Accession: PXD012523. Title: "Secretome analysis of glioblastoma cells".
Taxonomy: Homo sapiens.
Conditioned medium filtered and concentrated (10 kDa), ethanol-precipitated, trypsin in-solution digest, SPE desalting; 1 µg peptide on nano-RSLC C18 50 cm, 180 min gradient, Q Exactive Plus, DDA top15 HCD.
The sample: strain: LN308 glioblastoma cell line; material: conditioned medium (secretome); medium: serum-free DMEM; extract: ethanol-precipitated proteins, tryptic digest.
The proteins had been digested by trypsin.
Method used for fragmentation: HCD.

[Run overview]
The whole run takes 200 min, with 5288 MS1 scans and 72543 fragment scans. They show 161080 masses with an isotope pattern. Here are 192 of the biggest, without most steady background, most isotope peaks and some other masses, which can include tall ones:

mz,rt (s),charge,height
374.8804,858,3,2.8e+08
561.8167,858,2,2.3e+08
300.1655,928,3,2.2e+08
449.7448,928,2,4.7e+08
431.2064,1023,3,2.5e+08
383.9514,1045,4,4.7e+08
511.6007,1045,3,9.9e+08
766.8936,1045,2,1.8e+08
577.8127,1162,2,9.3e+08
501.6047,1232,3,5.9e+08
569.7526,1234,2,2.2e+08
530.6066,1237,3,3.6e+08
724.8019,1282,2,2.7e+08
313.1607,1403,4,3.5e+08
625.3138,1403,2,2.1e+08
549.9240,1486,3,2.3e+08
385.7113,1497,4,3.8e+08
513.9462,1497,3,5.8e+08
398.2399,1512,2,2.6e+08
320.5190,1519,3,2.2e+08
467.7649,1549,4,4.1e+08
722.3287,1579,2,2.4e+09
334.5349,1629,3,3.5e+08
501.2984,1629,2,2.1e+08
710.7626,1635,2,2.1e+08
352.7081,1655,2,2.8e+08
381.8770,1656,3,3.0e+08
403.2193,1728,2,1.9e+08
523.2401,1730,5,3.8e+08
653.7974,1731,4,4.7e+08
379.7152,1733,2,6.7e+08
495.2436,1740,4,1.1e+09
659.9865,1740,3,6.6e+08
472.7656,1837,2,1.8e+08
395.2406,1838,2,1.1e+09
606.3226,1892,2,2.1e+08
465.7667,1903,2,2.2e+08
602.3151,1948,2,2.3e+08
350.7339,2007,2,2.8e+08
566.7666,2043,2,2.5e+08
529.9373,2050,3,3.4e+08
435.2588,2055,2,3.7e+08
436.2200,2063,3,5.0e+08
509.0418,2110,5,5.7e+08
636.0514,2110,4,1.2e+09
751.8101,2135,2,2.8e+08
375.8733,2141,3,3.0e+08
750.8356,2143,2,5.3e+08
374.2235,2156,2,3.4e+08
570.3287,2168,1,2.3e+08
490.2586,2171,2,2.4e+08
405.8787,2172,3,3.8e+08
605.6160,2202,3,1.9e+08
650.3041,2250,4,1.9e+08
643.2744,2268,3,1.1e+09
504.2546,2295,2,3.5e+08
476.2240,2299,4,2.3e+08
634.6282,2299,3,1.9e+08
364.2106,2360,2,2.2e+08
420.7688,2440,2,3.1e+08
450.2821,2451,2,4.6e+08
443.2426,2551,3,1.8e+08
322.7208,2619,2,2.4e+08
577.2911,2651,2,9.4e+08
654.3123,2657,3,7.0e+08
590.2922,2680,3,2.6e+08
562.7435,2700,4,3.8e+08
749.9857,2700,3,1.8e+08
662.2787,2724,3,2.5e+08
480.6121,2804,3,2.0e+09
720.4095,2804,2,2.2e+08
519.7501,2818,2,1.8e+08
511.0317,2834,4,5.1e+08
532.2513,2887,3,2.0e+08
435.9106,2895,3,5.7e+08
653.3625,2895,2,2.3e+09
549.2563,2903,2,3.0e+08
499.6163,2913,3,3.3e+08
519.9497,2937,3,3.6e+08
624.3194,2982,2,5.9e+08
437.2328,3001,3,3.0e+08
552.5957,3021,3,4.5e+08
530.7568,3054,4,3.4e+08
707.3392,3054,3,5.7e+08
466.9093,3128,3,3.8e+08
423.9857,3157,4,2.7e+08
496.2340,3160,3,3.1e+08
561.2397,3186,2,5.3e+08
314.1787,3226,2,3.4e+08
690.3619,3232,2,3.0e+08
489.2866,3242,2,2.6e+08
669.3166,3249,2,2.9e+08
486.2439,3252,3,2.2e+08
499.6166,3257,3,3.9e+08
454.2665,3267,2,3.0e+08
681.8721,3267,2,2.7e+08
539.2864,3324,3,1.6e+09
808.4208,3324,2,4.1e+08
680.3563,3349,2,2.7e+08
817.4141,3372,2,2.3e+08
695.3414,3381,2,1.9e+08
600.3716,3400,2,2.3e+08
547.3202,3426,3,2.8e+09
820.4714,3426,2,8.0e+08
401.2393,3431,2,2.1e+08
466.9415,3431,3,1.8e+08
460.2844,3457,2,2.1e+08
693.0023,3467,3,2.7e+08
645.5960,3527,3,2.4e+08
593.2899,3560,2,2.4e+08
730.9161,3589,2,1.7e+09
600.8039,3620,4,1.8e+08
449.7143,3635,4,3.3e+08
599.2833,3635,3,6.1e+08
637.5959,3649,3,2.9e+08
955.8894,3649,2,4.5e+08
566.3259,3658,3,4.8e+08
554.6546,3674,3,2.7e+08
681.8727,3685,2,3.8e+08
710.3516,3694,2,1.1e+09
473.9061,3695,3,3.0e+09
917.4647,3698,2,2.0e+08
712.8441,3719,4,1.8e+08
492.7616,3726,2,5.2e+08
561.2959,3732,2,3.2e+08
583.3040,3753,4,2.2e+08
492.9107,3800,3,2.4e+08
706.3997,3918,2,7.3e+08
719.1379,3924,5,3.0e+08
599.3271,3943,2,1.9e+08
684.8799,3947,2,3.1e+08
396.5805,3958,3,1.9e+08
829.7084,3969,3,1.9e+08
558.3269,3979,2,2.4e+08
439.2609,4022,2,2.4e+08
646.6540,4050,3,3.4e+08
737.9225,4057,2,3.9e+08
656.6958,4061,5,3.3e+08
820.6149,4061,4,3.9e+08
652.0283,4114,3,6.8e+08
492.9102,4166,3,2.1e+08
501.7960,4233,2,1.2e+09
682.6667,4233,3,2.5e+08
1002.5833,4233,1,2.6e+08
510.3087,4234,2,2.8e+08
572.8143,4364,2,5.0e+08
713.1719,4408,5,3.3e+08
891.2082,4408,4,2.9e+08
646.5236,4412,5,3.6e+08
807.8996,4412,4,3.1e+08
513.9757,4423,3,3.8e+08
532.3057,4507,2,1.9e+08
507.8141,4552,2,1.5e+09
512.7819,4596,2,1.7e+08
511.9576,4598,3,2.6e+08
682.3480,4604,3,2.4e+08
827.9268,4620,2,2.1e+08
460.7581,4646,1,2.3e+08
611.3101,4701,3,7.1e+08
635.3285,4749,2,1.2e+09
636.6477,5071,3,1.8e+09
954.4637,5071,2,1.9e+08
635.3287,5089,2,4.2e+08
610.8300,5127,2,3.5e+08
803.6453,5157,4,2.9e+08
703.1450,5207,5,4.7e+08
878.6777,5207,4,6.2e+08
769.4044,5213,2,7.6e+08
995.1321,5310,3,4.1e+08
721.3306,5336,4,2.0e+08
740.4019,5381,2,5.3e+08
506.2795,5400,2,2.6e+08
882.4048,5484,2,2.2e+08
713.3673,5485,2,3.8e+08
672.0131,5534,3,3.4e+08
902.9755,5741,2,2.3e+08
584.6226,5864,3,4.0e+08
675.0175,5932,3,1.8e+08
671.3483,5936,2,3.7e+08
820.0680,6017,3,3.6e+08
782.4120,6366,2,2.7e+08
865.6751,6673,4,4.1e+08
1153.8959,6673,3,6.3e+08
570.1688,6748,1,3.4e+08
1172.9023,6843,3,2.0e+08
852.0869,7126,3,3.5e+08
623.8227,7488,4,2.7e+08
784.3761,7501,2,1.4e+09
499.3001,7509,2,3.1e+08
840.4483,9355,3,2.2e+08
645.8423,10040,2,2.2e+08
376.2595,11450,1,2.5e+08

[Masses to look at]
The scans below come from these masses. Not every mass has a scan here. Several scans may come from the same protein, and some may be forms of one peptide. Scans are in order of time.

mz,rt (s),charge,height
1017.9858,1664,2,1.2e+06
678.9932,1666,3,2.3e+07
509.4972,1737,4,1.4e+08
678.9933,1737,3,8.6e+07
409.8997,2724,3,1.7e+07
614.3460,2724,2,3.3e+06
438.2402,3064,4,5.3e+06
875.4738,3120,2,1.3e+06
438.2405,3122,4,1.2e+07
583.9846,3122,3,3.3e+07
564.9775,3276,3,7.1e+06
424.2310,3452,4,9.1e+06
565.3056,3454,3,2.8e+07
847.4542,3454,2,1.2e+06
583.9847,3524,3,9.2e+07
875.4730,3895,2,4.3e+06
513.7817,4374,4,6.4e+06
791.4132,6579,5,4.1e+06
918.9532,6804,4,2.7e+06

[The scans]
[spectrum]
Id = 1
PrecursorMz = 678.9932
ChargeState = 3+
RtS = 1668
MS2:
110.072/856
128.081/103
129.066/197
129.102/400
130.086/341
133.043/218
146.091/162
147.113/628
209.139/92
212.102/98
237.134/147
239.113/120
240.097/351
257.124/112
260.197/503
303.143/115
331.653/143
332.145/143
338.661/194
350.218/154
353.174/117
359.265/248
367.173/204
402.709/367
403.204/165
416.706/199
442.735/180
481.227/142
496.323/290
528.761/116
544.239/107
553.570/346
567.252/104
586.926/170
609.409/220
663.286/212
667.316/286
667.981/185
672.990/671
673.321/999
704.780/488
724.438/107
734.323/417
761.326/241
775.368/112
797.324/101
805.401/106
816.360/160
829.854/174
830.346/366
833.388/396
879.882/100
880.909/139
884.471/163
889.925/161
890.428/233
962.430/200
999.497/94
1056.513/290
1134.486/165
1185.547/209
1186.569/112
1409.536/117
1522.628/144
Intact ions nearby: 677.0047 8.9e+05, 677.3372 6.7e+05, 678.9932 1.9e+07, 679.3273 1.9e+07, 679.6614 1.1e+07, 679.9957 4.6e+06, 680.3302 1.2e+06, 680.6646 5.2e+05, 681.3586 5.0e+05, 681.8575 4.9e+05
Interpreted peaks: y1 at 147.113; y2 at 260.197; y3 at 359.265; y4 at 496.323; y5 at 609.409; y6 at 724.438; y7 at 884.471; y7^2 at 442.735; y8 at 999.497; y9 at 1056.513; y9^2 at 528.761; y10 at 1185.547; y13^2 at 775.368; y15^2 at 889.925; b2 at 257.124; y1-18 at 129.102; y1-17 at 130.086; b2-18 at 239.113; b2-17 at 240.097; b5-17 at 663.286; b5-18^2 at 331.653; b5-17^2 at 332.145; b6-17 at 734.323; b6-18^2 at 367.173; b7-17 at 833.388; b7-18^2 at 416.706; b8-17 at 962.430; b8-18^2 at 481.227; b10-17 at 1134.486; b10-18^2 at 567.252; b12-17 at 1409.536; b12-18^2 at 704.780; b13-17 at 1522.628; b13-18^2 at 761.326; b14-18^2 at 829.854; b14-17^2 at 830.346; b15-17^2 at 879.882; p-18^3 at 672.990; p-17^3 at 673.321; internal-HV-28 at 209.139; internal-HV at 237.134; internal-IHV at 350.218; H immonium at 110.072; C(cam) immonium at 133.043; y15^2 iso1 at 890.428
Peptide matches:
- QQTQH[+57.0215]AVEGDC[+57.0215]DIHVLK (confidence 0.75)

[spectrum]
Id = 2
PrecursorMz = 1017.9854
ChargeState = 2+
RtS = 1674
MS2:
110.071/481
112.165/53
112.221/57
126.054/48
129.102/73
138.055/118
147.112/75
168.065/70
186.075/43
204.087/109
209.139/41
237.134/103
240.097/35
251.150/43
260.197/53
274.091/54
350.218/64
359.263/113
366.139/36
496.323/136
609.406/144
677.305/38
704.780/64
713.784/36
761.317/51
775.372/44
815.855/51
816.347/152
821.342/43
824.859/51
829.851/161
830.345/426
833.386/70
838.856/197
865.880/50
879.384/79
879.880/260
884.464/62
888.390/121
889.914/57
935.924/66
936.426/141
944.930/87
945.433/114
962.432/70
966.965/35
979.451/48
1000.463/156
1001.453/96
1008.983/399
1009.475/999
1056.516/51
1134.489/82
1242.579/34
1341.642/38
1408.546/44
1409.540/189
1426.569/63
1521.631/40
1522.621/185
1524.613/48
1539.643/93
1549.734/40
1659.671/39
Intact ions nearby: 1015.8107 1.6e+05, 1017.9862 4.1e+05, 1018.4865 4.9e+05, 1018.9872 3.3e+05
Interpreted peaks: y1 at 147.112; y2 at 260.197; y3 at 359.263; y4 at 496.323; y5 at 609.406; y7 at 884.464; y9 at 1056.516; y10 at 1242.579; y11 at 1341.642; y13 at 1549.734; y13^2 at 775.372; b8 at 979.451; b12 at 1426.569; b12^2 at 713.784; b13 at 1539.643; b14^2 at 838.856; b15^2 at 888.390; b16^2 at 944.930; y1-18 at 129.102; y16-17^2 at 945.433; b2-17 at 240.097; b8-17 at 962.432; b12-18 at 1408.546; b12-17 at 1409.540; b12-18^2 at 704.780; b13-18 at 1521.631; b13-17 at 1522.621; b13-18^2 at 761.317; b14-17 at 1659.671; b14-18^2 at 829.851; b14-17^2 at 830.345; b15-18^2 at 879.384; b15-17^2 at 879.880; b16-18^2 at 935.924; b16-17^2 at 936.426; p-18^2 at 1008.983; p-17^2 at 1009.475; internal-HV-28 at 209.139; internal-HV at 237.134; internal-IH at 251.150; internal-IHV at 350.218; H immonium at 110.071
Peptide matches:
- QQTQHAVE[+57.0215]GDC[+57.0215]DIHVLK (confidence 0.60)
- QQTQH[+57.0215]AVEGDC[+57.0215]DIHVLK (confidence 0.15)

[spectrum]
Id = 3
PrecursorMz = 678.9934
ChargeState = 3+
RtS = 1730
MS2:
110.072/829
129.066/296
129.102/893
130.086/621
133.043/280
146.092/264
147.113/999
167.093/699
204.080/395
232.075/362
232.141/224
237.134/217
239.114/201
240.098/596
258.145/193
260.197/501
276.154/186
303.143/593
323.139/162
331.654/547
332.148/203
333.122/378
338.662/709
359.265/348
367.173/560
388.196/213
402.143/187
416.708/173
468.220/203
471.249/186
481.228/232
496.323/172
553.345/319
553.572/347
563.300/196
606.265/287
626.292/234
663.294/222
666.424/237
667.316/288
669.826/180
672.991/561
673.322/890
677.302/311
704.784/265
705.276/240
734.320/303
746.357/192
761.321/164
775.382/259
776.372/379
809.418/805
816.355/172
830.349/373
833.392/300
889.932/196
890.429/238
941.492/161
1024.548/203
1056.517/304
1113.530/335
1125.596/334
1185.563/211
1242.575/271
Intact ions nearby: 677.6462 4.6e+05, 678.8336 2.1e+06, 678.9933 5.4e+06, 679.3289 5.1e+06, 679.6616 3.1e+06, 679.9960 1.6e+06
Interpreted peaks: y1 at 147.113; y2 at 260.197; y3 at 359.265; y4 at 553.345; y5 at 666.424; y7 at 941.492; y7^2 at 471.249; y8 at 1056.517; y9 at 1113.530; y10 at 1242.575; y13^2 at 775.382; y15^2 at 889.932; y1-18 at 129.102; y1-17 at 130.086; b2-18 at 239.114; b2-17 at 240.098; b4-18 at 468.220; b5-17 at 606.265; b5-18^2 at 303.143; b6-17 at 677.302; b6-18^2 at 338.662; b7-17 at 776.372; b7-18^2 at 388.196; b9-18^2 at 481.228; b14-17^2 at 830.349; p-18^3 at 672.991; p-17^3 at 673.322; internal-TQH at 367.173; H immonium at 110.072; C(cam) immonium at 133.043; y15^2 iso1 at 890.429
Peptide matches:
- QQTQHAVEGDC[+57.0215]DIH[+57.0215]VLK (confidence 0.75)

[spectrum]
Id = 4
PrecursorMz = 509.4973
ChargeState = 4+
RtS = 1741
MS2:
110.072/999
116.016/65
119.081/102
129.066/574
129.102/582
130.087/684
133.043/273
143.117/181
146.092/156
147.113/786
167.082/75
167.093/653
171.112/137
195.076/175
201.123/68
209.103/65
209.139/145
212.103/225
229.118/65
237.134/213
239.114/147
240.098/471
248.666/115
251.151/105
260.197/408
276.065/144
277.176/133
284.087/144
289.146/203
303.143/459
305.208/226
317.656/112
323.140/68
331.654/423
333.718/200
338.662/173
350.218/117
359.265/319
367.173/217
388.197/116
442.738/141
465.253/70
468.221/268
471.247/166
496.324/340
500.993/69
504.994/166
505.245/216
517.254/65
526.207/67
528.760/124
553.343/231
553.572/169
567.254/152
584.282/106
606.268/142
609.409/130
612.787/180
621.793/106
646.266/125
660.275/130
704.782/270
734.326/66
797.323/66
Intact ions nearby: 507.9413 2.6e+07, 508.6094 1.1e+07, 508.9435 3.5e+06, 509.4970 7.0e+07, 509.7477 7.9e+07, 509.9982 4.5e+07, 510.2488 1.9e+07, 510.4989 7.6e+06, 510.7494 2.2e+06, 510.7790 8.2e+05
Interpreted peaks: y1 at 147.113; y2 at 260.197; y3 at 359.265; y4 at 496.324; y4^2 at 248.666; y5 at 609.409; y5^2 at 305.208; y7^2 at 442.738; y9^2 at 528.760; y13^3 at 517.254; y1-18 at 129.102; y1-17 at 130.087; y10-18^2 at 584.282; b2-18 at 239.114; b2-17 at 240.098; b4-18 at 468.221; b5-18^2 at 331.654; b6-17 at 734.326; b6-18^2 at 367.173; b10-18^2 at 567.254; b12-18^2 at 704.782; p-18^4 at 504.994; p-17^4 at 505.245; internal-AV-28 at 143.117; internal-AV at 171.112; internal-VE-28 at 201.123; internal-HV-28 at 209.139; internal-VE at 229.118; internal-HV at 237.134; internal-IH at 251.151; internal-DC[+57.0215] at 276.065; internal-IHV at 350.218; internal-C[+57.0215]DIH at 526.207; H immonium at 110.072; C(cam) immonium at 133.043
Peptide matches:
- QQTQH[+57.0215]AVEGDC[+57.0215]DIHVLK (confidence 0.30)
- QQTQHAVE[+57.0215]GDC[+57.0215]DIHVLK (confidence 0.25)
- QQTQHAVEGDC[+57.0215]D[+57.0215]IHVLK (confidence 0.10)
- QQTQHAVEGD[+57.0215]C[+57.0215]DIHVLK (confidence 0.05)

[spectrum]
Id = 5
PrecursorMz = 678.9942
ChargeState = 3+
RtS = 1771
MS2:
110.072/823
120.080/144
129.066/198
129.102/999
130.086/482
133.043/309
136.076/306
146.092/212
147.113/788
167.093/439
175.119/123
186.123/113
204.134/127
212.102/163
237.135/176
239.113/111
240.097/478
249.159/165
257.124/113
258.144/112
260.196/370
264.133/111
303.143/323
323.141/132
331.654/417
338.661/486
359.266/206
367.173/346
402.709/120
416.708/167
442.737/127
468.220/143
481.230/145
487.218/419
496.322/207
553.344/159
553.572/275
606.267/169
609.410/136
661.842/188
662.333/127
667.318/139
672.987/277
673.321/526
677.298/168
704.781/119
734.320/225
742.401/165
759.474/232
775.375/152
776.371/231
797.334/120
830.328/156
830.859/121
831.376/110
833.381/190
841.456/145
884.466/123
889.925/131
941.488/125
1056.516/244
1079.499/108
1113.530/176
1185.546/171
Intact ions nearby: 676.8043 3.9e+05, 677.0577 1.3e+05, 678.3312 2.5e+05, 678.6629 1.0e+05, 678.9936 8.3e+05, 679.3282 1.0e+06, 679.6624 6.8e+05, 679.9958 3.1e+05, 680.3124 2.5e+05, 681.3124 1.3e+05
Interpreted peaks: y1 at 147.113; y2 at 260.196; y3 at 359.266; y4 at 496.322; y5 at 609.410; y7 at 884.466; y7^2 at 442.737; y9 at 1056.516; y10 at 1185.546; y13^2 at 775.375; y15^2 at 889.925; b2 at 257.124; y1-18 at 129.102; y1-17 at 130.086; b2-18 at 239.113; b2-17 at 240.097; b4-18 at 468.220; b5-18^2 at 331.654; b6-17 at 734.320; b6-18^2 at 367.173; b7-17 at 833.381; b7-18^2 at 416.708; b8-18^2 at 481.230; b12-18^2 at 704.781; p-18^3 at 672.987; p-17^3 at 673.321; internal-HV at 237.135; H immonium at 110.072; C(cam) immonium at 133.043
Peptide matches:
- QQTQH[+57.0215]AVEGDC[+57.0215]DIHVLK (confidence 0.40)
- QQTQHAVEGD[+57.0215]C[+57.0215]DIHVLK (confidence 0.25)
- QQTQHAVE[+57.0215]GDC[+57.0215]DIHVLK (confidence 0.05)

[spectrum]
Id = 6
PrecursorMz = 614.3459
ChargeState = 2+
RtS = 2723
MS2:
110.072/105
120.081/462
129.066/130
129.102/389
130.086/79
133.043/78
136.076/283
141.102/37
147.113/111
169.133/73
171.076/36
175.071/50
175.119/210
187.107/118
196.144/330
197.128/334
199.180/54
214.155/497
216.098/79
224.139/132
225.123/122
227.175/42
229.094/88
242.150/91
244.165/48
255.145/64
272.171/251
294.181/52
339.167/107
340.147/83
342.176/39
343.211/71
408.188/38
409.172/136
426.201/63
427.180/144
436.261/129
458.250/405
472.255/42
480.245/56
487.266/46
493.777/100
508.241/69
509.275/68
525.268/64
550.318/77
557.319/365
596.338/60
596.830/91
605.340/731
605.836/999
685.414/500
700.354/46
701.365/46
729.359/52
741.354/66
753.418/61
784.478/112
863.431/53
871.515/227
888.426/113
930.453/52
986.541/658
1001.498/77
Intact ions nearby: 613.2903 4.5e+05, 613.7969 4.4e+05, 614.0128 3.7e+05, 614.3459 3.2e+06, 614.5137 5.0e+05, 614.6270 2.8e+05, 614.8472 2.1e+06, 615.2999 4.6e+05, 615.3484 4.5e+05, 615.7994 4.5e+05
Interpreted peaks: y1 at 175.119; y2 at 272.171; y3 at 458.250; y4 at 557.319; y5 at 685.414; y5^2 at 343.211; y6 at 784.478; y7 at 871.515; y7^2 at 436.261; y8 at 986.541; y8^2 at 493.777; y9^2 at 550.318; b2 at 242.150; y2-17 at 255.145; b2-18 at 224.139; b2-17 at 225.123; b3-18 at 339.167; b3-17 at 340.147; b4-18 at 426.201; b4-17 at 427.180; b5-18 at 525.268; b7-17 at 753.418; a2 at 214.155; p-18^2 at 605.340; p-17^2 at 605.836; internal-SV at 187.107
Peptide matches:
- QIDSVKVWPR (confidence 0.99)

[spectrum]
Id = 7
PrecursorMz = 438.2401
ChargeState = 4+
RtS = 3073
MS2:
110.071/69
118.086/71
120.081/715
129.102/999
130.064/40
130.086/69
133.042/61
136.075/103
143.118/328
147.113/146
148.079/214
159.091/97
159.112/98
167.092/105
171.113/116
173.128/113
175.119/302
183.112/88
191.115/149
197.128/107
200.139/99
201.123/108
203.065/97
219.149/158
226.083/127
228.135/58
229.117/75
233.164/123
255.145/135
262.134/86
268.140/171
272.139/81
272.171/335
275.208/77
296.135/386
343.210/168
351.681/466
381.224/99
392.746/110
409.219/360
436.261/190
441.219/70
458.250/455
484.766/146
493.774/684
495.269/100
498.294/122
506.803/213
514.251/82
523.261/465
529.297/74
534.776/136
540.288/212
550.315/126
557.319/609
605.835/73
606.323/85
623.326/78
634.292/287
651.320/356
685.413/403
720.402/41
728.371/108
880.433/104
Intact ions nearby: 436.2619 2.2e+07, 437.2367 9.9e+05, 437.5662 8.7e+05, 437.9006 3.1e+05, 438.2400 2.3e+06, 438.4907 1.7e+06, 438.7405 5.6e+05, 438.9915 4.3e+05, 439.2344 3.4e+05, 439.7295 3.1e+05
Interpreted peaks: y1 at 175.119; y2 at 272.171; y3 at 458.250; y4 at 557.319; y5 at 685.413; y5^2 at 343.210; y6^2 at 392.746; y7^2 at 436.261; y8^2 at 493.774; y9^2 at 550.315; b2 at 296.135; b3 at 409.219; b4 at 523.261; b4^2 at 262.134; b5 at 651.320; y2-17 at 255.145; y3-17 at 441.219; y4-17 at 540.288; y8-18^2 at 484.766; y10-17^2 at 605.835; b5-17 at 634.292; a1 at 167.092; a2 at 268.140; a3 at 381.224; a4 at 495.269; a5 at 623.326; internal-LN-28 at 200.139; internal-ID-28 at 201.123; internal-DS at 203.065; internal-LN at 228.135; internal-ID at 229.117; H immonium at 110.071; W immonium at 159.091
Peptide matches:
- H[+57.0215]TLNQIDSVKVWPR (confidence 0.45)
- [+57.0215]-HTLNQIDSVKVWPR (confidence 0.25)

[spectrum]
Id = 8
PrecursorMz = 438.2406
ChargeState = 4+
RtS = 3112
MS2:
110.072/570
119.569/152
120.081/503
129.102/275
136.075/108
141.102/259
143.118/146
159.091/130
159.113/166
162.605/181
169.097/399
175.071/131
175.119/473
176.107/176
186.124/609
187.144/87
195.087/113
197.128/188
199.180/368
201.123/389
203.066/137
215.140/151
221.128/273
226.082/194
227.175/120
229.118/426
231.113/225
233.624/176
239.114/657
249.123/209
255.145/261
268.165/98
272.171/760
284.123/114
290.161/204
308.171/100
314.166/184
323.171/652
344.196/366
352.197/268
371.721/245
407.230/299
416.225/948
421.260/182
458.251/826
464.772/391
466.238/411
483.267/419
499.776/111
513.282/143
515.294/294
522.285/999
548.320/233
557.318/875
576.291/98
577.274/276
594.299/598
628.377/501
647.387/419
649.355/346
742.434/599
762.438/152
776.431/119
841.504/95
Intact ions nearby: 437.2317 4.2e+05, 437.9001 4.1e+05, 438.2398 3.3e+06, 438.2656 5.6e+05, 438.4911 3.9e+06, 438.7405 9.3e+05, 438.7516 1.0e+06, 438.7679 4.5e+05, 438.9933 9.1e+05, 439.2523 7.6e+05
Relative to scan 6, this peptide measures about 522.26 Da heavier. Shared peaks include that scan's y1, y2, y3 and y4.
Interpreted peaks: y1 at 175.119; y2 at 272.171; y3 at 458.251; y4 at 557.318; y5 at 742.434; y5^2 at 371.721; y6 at 841.504; y6^2 at 421.260; y7^2 at 464.772; y8^2 at 522.285; b2 at 239.114; b3 at 352.197; b4 at 466.238; b4^2 at 233.624; b5 at 594.299; y2-17 at 255.145; y8-18^2 at 513.282; b5-18 at 576.291; b5-17 at 577.274; internal-DS-28 at 175.071; internal-TL-28 at 187.144; internal-TL-18 at 197.128; internal-ID-28 at 201.123; internal-DS at 203.066; internal-TL at 215.140; internal-ID at 229.118; H immonium at 110.072; W immonium at 159.091
Peptide matches:
- HTLNQIDSVK[+57.0215]VWPR (confidence 0.90)

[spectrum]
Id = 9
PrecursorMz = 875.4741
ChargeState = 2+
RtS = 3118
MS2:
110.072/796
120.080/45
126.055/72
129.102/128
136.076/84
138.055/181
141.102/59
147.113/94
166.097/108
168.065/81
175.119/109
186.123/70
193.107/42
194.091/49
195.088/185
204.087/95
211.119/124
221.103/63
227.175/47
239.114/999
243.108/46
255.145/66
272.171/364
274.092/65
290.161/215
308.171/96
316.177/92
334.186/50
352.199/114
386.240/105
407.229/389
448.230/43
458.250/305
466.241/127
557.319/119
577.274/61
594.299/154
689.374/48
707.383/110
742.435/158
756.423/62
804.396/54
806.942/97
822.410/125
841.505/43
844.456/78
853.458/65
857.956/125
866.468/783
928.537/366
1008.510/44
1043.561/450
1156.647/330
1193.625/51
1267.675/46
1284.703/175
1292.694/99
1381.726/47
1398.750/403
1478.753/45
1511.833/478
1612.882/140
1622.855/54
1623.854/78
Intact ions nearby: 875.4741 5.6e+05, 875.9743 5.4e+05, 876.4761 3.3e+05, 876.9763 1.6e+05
The same neutral mass as scan 8, in a different charge state and at about the same time. Shared peaks include that scan's b4, b5, y1, y2, y3, y4, y5 and y6.
Interpreted peaks: y1 at 175.119; y2 at 272.171; y3 at 458.250; y4 at 557.319; y5 at 742.435; y6 at 841.505; y7 at 928.537; y8 at 1043.561; y9 at 1156.647; y10 at 1284.703; y11 at 1398.750; y12 at 1511.833; y12^2 at 756.423; y13 at 1612.882; y13^2 at 806.942; b2 at 239.114; b3 at 352.199; b4 at 466.241; b5 at 594.299; b6 at 707.383; b7 at 822.410; b9 at 1008.510; b10 at 1193.625; b11 at 1292.694; y2-17 at 255.145; y10-17 at 1267.675; y11-17 at 1381.726; b2-18 at 221.103; b3-18 at 334.186; b4-18 at 448.230; b5-17 at 577.274; b6-18 at 689.374; b7-18 at 804.396; a2 at 211.119; p-18^2 at 866.468; internal-NQ at 243.108; H immonium at 110.072
Peptide matches:
- HTLNQIDSVK[+57.0215]VWPR (confidence 0.90)

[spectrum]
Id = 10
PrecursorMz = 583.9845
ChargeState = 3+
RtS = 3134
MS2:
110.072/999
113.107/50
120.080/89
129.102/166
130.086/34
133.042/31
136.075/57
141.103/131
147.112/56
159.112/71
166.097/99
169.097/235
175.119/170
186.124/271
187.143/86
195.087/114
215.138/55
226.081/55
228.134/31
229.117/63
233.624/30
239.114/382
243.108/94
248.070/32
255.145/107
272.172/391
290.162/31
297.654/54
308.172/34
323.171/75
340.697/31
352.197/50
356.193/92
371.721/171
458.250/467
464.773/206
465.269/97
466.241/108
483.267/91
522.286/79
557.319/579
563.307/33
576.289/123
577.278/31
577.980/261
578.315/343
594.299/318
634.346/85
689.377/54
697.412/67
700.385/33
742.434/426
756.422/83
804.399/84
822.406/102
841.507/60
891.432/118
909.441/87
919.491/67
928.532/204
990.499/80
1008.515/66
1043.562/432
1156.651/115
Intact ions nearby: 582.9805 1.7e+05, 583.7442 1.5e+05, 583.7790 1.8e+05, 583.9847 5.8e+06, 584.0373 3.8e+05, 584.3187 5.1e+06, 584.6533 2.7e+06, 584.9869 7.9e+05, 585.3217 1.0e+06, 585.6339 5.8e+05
The same neutral mass as scan 8, at another charge and at about the same time. Recurring here: scan 8's y2, y3, y4, y5, y5^2, y6, y7^2 and y8^2.
Interpreted peaks: y1 at 175.119; y2 at 272.172; y3 at 458.250; y4 at 557.319; y5 at 742.434; y5^2 at 371.721; y6 at 841.507; y7 at 928.532; y7^2 at 464.773; y8 at 1043.562; y8^2 at 522.286; y9 at 1156.651; y12^2 at 756.422; b2 at 239.114; b3 at 352.197; b4 at 466.241; b4^2 at 233.624; b5 at 594.299; b5^2 at 297.654; b7 at 822.406; b8 at 909.441; b9 at 1008.515; y2-17 at 255.145; y10-17^2 at 634.346; b5-18 at 576.289; b5-17 at 577.278; b6-18 at 689.377; b7-18 at 804.399; b8-18 at 891.432; b9-18 at 990.499; p-18^3 at 577.980; p-17^3 at 578.315; internal-TL-28 at 187.143; internal-TL at 215.138; internal-LN at 228.134; internal-ID at 229.117; internal-NQ at 243.108; internal-LNQ at 356.193; H immonium at 110.072
Peptide matches:
- HTLNQIDSVK[+57.0215]VWPR (confidence 0.90)

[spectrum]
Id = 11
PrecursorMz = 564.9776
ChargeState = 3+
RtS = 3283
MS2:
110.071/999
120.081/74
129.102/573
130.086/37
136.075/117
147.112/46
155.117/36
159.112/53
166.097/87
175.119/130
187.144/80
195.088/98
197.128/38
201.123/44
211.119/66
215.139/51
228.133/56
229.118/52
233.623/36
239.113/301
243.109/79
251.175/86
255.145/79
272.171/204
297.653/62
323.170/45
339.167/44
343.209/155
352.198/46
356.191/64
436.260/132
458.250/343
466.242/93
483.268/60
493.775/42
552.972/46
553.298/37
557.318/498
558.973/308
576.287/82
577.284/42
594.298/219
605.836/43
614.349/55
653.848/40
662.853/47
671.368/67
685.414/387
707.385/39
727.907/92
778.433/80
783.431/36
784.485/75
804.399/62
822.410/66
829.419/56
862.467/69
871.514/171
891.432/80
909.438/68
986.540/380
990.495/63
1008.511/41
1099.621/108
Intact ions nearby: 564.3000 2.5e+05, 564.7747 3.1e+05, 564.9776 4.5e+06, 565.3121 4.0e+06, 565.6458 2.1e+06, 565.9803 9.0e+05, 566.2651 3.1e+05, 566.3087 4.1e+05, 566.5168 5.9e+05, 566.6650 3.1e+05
Against scan 10, this peptide measures about 57.02 Da lighter. The peaks in common include that scan's b5^2, b7, b8, b9, y1, y2, y3 and y4. Moved by the same mass, divided by the ion's charge: that scan's y5 to 685.414, y5^2 to 343.209, y6 to 784.485, y7 to 871.514, y7^2 to 436.260.
Interpreted peaks: y1 at 175.119; y2 at 272.171; y3 at 458.250; y4 at 557.318; y5 at 685.414; y5^2 at 343.209; y6 at 784.485; y7 at 871.514; y7^2 at 436.260; y8 at 986.540; y8^2 at 493.775; y9 at 1099.621; y10^2 at 614.349; y11^2 at 671.368; y12^2 at 727.907; y13^2 at 778.433; b2 at 239.113; b3 at 352.198; b4 at 466.242; b4^2 at 233.623; b5 at 594.298; b5^2 at 297.653; b6 at 707.385; b7 at 822.410; b8 at 909.438; b9 at 1008.511; y2-17 at 255.145; y10-17^2 at 605.836; y11-17^2 at 662.853; b5-18 at 576.287; b7-18 at 804.399; b8-18 at 891.432; b9-18 at 990.495; a2 at 211.119; p-18^3 at 558.973; internal-TL-28 at 187.144; internal-TL-18 at 197.128; internal-ID-28 at 201.123; internal-TL at 215.139; internal-LN at 228.133; internal-ID at 229.118; internal-NQ at 243.109; internal-LNQ at 356.191; H immonium at 110.071
Peptide matches:
- HTLNQIDSVKVWPR (confidence 0.99)

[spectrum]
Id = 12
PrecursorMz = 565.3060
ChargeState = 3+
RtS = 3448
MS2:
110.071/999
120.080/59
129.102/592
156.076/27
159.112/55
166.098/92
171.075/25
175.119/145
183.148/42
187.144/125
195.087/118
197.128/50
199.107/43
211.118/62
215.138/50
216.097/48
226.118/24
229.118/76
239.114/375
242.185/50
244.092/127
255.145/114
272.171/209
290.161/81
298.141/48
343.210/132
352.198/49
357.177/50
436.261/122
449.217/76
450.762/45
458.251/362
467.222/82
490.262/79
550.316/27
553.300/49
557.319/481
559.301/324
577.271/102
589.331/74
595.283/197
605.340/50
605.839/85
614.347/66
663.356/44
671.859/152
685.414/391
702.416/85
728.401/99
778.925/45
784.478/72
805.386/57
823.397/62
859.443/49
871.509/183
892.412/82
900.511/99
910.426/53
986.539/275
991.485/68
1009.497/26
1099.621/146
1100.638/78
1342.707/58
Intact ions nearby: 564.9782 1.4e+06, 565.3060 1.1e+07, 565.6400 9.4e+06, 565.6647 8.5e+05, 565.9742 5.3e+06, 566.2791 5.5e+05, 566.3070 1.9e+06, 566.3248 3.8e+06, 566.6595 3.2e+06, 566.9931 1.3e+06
Against scan 11, this peptide measures about 0.99 Da heavier. The peaks in common include that scan's y5, y5^2, y6, y7, y7^2, y8, y9 and y10^2. Shifted by that mass, divided by the ion's charge: scan 11's b4 to 467.222, b5 to 595.283, b5^2 to 298.141, b7 to 823.397, b8 to 910.426.
Interpreted peaks: y1 at 175.119; y2 at 272.171; y3 at 458.251; y4 at 557.319; y5 at 685.414; y5^2 at 343.210; y6 at 784.478; y7 at 871.509; y7^2 at 436.261; y8 at 986.539; y9 at 1099.621; y9^2 at 550.316; y10^2 at 614.347; y11 at 1342.707; y11^2 at 671.859; y12^2 at 728.401; y13^2 at 778.925; b2 at 239.114; b3 at 352.198; b4 at 467.222; b5 at 595.283; b5^2 at 298.141; b7 at 823.397; b8 at 910.426; b9 at 1009.497; y2-17 at 255.145; y10-18^2 at 605.340; b4-18 at 449.217; b5-18 at 577.271; b7-18 at 805.386; b8-18 at 892.412; b9-18 at 991.485; a2 at 211.118; p-18^3 at 559.301; internal-TL-28 at 187.144; internal-TL-18 at 197.128; internal-TL at 215.138; internal-N[+0.9840]Q-28 at 216.097; internal-LN[+0.9840] at 229.118; internal-N[+0.9840]Q at 244.092; internal-LN[+0.9840]Q at 357.177; H immonium at 110.071
Peptide matches:
- HTLN[+0.9840]QIDSVKVWPR (confidence 0.99)

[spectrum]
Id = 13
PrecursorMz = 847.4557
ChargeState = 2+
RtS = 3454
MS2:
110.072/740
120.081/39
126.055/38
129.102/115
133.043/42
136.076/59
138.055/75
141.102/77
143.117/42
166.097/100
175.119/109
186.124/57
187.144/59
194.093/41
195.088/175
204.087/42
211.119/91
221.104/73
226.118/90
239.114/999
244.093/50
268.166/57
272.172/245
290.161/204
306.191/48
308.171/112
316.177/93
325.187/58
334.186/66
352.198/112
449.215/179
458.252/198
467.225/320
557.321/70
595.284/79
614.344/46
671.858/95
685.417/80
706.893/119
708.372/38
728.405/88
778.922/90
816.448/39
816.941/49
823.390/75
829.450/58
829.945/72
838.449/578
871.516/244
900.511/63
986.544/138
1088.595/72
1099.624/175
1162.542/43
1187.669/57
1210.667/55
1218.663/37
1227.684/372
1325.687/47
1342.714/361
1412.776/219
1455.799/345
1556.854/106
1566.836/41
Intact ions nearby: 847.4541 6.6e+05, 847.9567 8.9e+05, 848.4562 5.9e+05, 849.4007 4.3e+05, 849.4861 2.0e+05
The same neutral mass as scan 12, in a different charge state and at about the same time. The peaks in common include scan 12's y7, y8, y9, y10^2, y11, y11^2, y12^2 and y13^2.
Interpreted peaks: y1 at 175.119; y2 at 272.172; y3 at 458.252; y4 at 557.321; y5 at 685.417; y7 at 871.516; y8 at 986.544; y9 at 1099.624; y10 at 1227.684; y10^2 at 614.344; y11 at 1342.714; y11^2 at 671.858; y12 at 1455.799; y12^2 at 728.405; y13 at 1556.854; y13^2 at 778.922; b2 at 239.114; b3 at 352.198; b4 at 467.225; b5 at 595.284; b6 at 708.372; b7 at 823.390; y10-17 at 1210.667; y11-17 at 1325.687; b2-18 at 221.104; b3-18 at 334.186; b4-18 at 449.215; b11-18 at 1218.663; a2 at 211.119; p-18^2 at 838.449; internal-N[+0.9840]Q at 244.093; H immonium at 110.072
Peptide matches:
- HTLN[+0.9840]QIDSVKVWPR (confidence 0.99)

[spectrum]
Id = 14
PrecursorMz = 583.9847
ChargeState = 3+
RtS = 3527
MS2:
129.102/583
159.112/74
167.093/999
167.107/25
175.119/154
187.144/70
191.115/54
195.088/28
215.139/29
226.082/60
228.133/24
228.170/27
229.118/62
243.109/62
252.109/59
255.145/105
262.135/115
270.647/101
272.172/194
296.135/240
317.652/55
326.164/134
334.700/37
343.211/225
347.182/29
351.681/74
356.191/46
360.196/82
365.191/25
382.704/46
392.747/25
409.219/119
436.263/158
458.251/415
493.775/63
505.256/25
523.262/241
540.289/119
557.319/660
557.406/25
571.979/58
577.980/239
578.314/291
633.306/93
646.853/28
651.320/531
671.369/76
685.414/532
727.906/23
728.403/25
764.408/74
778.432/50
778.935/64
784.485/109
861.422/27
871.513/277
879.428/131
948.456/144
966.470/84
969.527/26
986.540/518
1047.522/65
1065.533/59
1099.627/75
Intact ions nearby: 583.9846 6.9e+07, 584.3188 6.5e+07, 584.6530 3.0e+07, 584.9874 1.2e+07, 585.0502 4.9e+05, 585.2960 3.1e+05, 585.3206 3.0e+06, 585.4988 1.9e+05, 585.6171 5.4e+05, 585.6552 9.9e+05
The same precursor as scan 10, but 7 min later. A modification may sit on another residue here, which would move the fragments between the two sites. Shared peaks include scan 10's y1, y2, y3 and y4.
Interpreted peaks: y1 at 175.119; y2 at 272.172; y3 at 458.251; y4 at 557.319; y5 at 685.414; y5^2 at 343.211; y6 at 784.485; y6^2 at 392.747; y7 at 871.513; y7^2 at 436.263; y8 at 986.540; y8^2 at 493.775; y9 at 1099.627; y11^2 at 671.369; y12^2 at 727.906; y13^2 at 778.432; b2 at 296.135; b3 at 409.219; b4 at 523.262; b4^2 at 262.135; b5 at 651.320; b5^2 at 326.164; b6 at 764.408; b6^2 at 382.704; b7 at 879.428; b8 at 966.470; b9 at 1065.533; b11^2 at 646.853; y2-17 at 255.145; y4-17 at 540.289; y4-17^2 at 270.647; y5-17^2 at 334.700; b4-18 at 505.256; b5-18 at 633.306; b5-17^2 at 317.652; b7-18 at 861.422; b8-18 at 948.456; b9-18 at 1047.522; a1 at 167.093; p-18^3 at 577.980; p-17^3 at 578.314; internal-TL-28 at 187.144; internal-TL at 215.139; internal-LN at 228.133; internal-VK at 228.170; internal-ID at 229.118; internal-NQ at 243.109; internal-LNQ at 356.191; y12^2 iso1 at 728.403; y13^2 iso1 at 778.935
Peptide matches:
- H[+57.0215]TLNQIDSVKVWPR (confidence 0.65)
- [+57.0215]-HTLNQIDSVKVWPR (confidence 0.25)

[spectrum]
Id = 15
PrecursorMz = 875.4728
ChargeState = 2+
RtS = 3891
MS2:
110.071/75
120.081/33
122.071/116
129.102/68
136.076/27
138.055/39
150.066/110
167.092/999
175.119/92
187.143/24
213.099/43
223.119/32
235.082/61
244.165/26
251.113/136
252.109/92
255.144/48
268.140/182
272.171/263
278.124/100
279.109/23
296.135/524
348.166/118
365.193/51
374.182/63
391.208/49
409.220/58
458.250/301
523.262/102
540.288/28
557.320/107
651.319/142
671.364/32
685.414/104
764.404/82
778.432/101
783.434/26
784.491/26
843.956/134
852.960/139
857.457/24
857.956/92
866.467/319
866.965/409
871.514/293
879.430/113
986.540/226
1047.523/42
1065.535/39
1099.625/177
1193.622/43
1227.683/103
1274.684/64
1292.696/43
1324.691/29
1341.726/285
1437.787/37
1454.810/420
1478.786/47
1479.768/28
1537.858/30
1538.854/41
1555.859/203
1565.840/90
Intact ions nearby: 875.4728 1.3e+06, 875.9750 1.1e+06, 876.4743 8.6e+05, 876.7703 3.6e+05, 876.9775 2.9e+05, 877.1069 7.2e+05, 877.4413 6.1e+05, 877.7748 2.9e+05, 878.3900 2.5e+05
Same neutral mass as scan 10, in a different charge state, but 13 min later. A modification may sit on another residue here, which would move the fragments between the two sites. Recurring here: that scan's y1, y2, y3 and y4.
Interpreted peaks: y1 at 175.119; y2 at 272.171; y3 at 458.250; y4 at 557.320; y5 at 685.414; y7 at 871.514; y8 at 986.540; y9 at 1099.625; y10 at 1227.683; y11 at 1341.726; y11^2 at 671.364; y12 at 1454.810; y13 at 1555.859; y13^2 at 778.432; b2 at 296.135; b3 at 409.220; b4 at 523.262; b5 at 651.319; b6 at 764.404; b7 at 879.430; b9 at 1065.535; b10 at 1193.622; b11 at 1292.696; b12 at 1478.786; y2-17 at 255.144; y4-17 at 540.288; y11-17 at 1324.691; y12-17 at 1437.787; y13-18 at 1537.858; b2-18 at 278.124; b3-18 at 391.208; b9-18 at 1047.523; b11-18 at 1274.684; a1 at 167.092; a2 at 268.140; p-18^2 at 866.467; p-17^2 at 866.965; H immonium at 110.071; y13-18 iso1 at 1538.854
Peptide matches:
- H[+57.0215]TLNQIDSVKVWPR (confidence 0.80)
- [+57.0215]-HTLNQIDSVKVWPR (confidence 0.10)

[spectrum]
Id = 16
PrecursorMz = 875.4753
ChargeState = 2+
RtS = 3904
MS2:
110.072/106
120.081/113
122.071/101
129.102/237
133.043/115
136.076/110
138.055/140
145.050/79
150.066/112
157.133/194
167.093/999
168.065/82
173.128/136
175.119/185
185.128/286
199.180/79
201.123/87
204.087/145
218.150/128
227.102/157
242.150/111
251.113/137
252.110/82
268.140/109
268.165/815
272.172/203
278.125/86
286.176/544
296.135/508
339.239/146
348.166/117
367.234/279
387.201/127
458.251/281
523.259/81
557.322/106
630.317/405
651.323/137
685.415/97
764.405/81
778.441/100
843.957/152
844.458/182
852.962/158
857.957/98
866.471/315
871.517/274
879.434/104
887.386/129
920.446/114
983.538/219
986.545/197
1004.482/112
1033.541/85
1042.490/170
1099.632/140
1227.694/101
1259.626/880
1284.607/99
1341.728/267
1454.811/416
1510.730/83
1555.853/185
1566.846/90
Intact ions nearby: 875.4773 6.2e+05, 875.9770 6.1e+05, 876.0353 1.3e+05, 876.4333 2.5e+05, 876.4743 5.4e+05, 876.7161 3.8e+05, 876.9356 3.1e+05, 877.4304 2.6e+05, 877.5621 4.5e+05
The same precursor as scan 9, but 13 min later. A modification may sit on another residue here, which would move the fragments between the two sites. Shared peaks include scan 9's y1, y2, y3 and y4.
Interpreted peaks: y1 at 175.119; y2 at 272.172; y3 at 458.251; y4 at 557.322; y5 at 685.415; y7 at 871.517; y8 at 986.545; y9 at 1099.632; y10 at 1227.694; y11 at 1341.728; y12 at 1454.811; y13 at 1555.853; y13^2 at 778.441; b2 at 296.135; b4 at 523.259; b5 at 651.323; b6 at 764.405; b7 at 879.434; b2-18 at 278.125; a1 at 167.093; a2 at 268.140; p-18^2 at 866.471; H immonium at 110.072
Peptide matches:
- H[+57.0215]TLNQIDSVKVWPR (confidence 0.70)
- [+57.0215]-HTLNQIDSVKVWPR (confidence 0.15)

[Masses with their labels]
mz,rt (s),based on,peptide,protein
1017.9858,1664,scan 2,QQTQHAVE[+57.0215]GDC[+57.0215]DIHVLK (uncertain),"AHSG of Bos taurus, a contaminant, if the peptide is right"
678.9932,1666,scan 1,QQTQH[+57.0215]AVEGDC[+57.0215]DIHVLK (uncertain),"AHSG of Bos taurus, a contaminant, if the peptide is right"
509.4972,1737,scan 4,QQTQH[+57.0215]AVEGDC[+57.0215]DIHVLK (only a guess),"AHSG of Bos taurus, a contaminant, if the peptide is right"
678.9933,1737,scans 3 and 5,QQTQHAVEGDC[+57.0215]DIH[+57.0215]VLK (uncertain),"AHSG of Bos taurus, a contaminant, if the peptide is right"
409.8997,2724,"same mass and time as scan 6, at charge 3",QIDSVKVWPR,"AHSG of Bos taurus, a contaminant"
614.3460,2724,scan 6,QIDSVKVWPR,"AHSG of Bos taurus, a contaminant"
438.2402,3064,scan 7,H[+57.0215]TLNQIDSVKVWPR (only a guess),"AHSG of Bos taurus, a contaminant, if the peptide is right"
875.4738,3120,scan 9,HTLNQIDSVK[+57.0215]VWPR,"AHSG of Bos taurus, a contaminant"
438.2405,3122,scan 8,HTLNQIDSVK[+57.0215]VWPR,"AHSG of Bos taurus, a contaminant"
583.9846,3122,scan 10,HTLNQIDSVK[+57.0215]VWPR,"AHSG of Bos taurus, a contaminant"
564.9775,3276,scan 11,HTLNQIDSVKVWPR,"AHSG of Bos taurus, a contaminant"
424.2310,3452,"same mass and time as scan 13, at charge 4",HTLN[+0.9840]QIDSVKVWPR,"AHSG of Bos taurus, a contaminant"
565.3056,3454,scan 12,HTLN[+0.9840]QIDSVKVWPR,"AHSG of Bos taurus, a contaminant"
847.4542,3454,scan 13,HTLN[+0.9840]QIDSVKVWPR,"AHSG of Bos taurus, a contaminant"
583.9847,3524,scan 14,H[+57.0215]TLNQIDSVKVWPR (site uncertain),"AHSG of Bos taurus, a contaminant"
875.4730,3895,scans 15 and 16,H[+57.0215]TLNQIDSVKVWPR (site uncertain),"AHSG of Bos taurus, a contaminant"
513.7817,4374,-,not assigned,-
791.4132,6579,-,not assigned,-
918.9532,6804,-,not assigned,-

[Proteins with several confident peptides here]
- Scans 6, 8, 9, 10, 11, 12, 13, 14, 15 and 16: 2 peptides of Alpha-2-HS-glycoprotein (AHSG, P12763, Bos taurus), a common contaminant. These scans cover residues 58-71 of its 359 residues. Scans 1, 2, 3, 4, 5 and 7 may belong here too.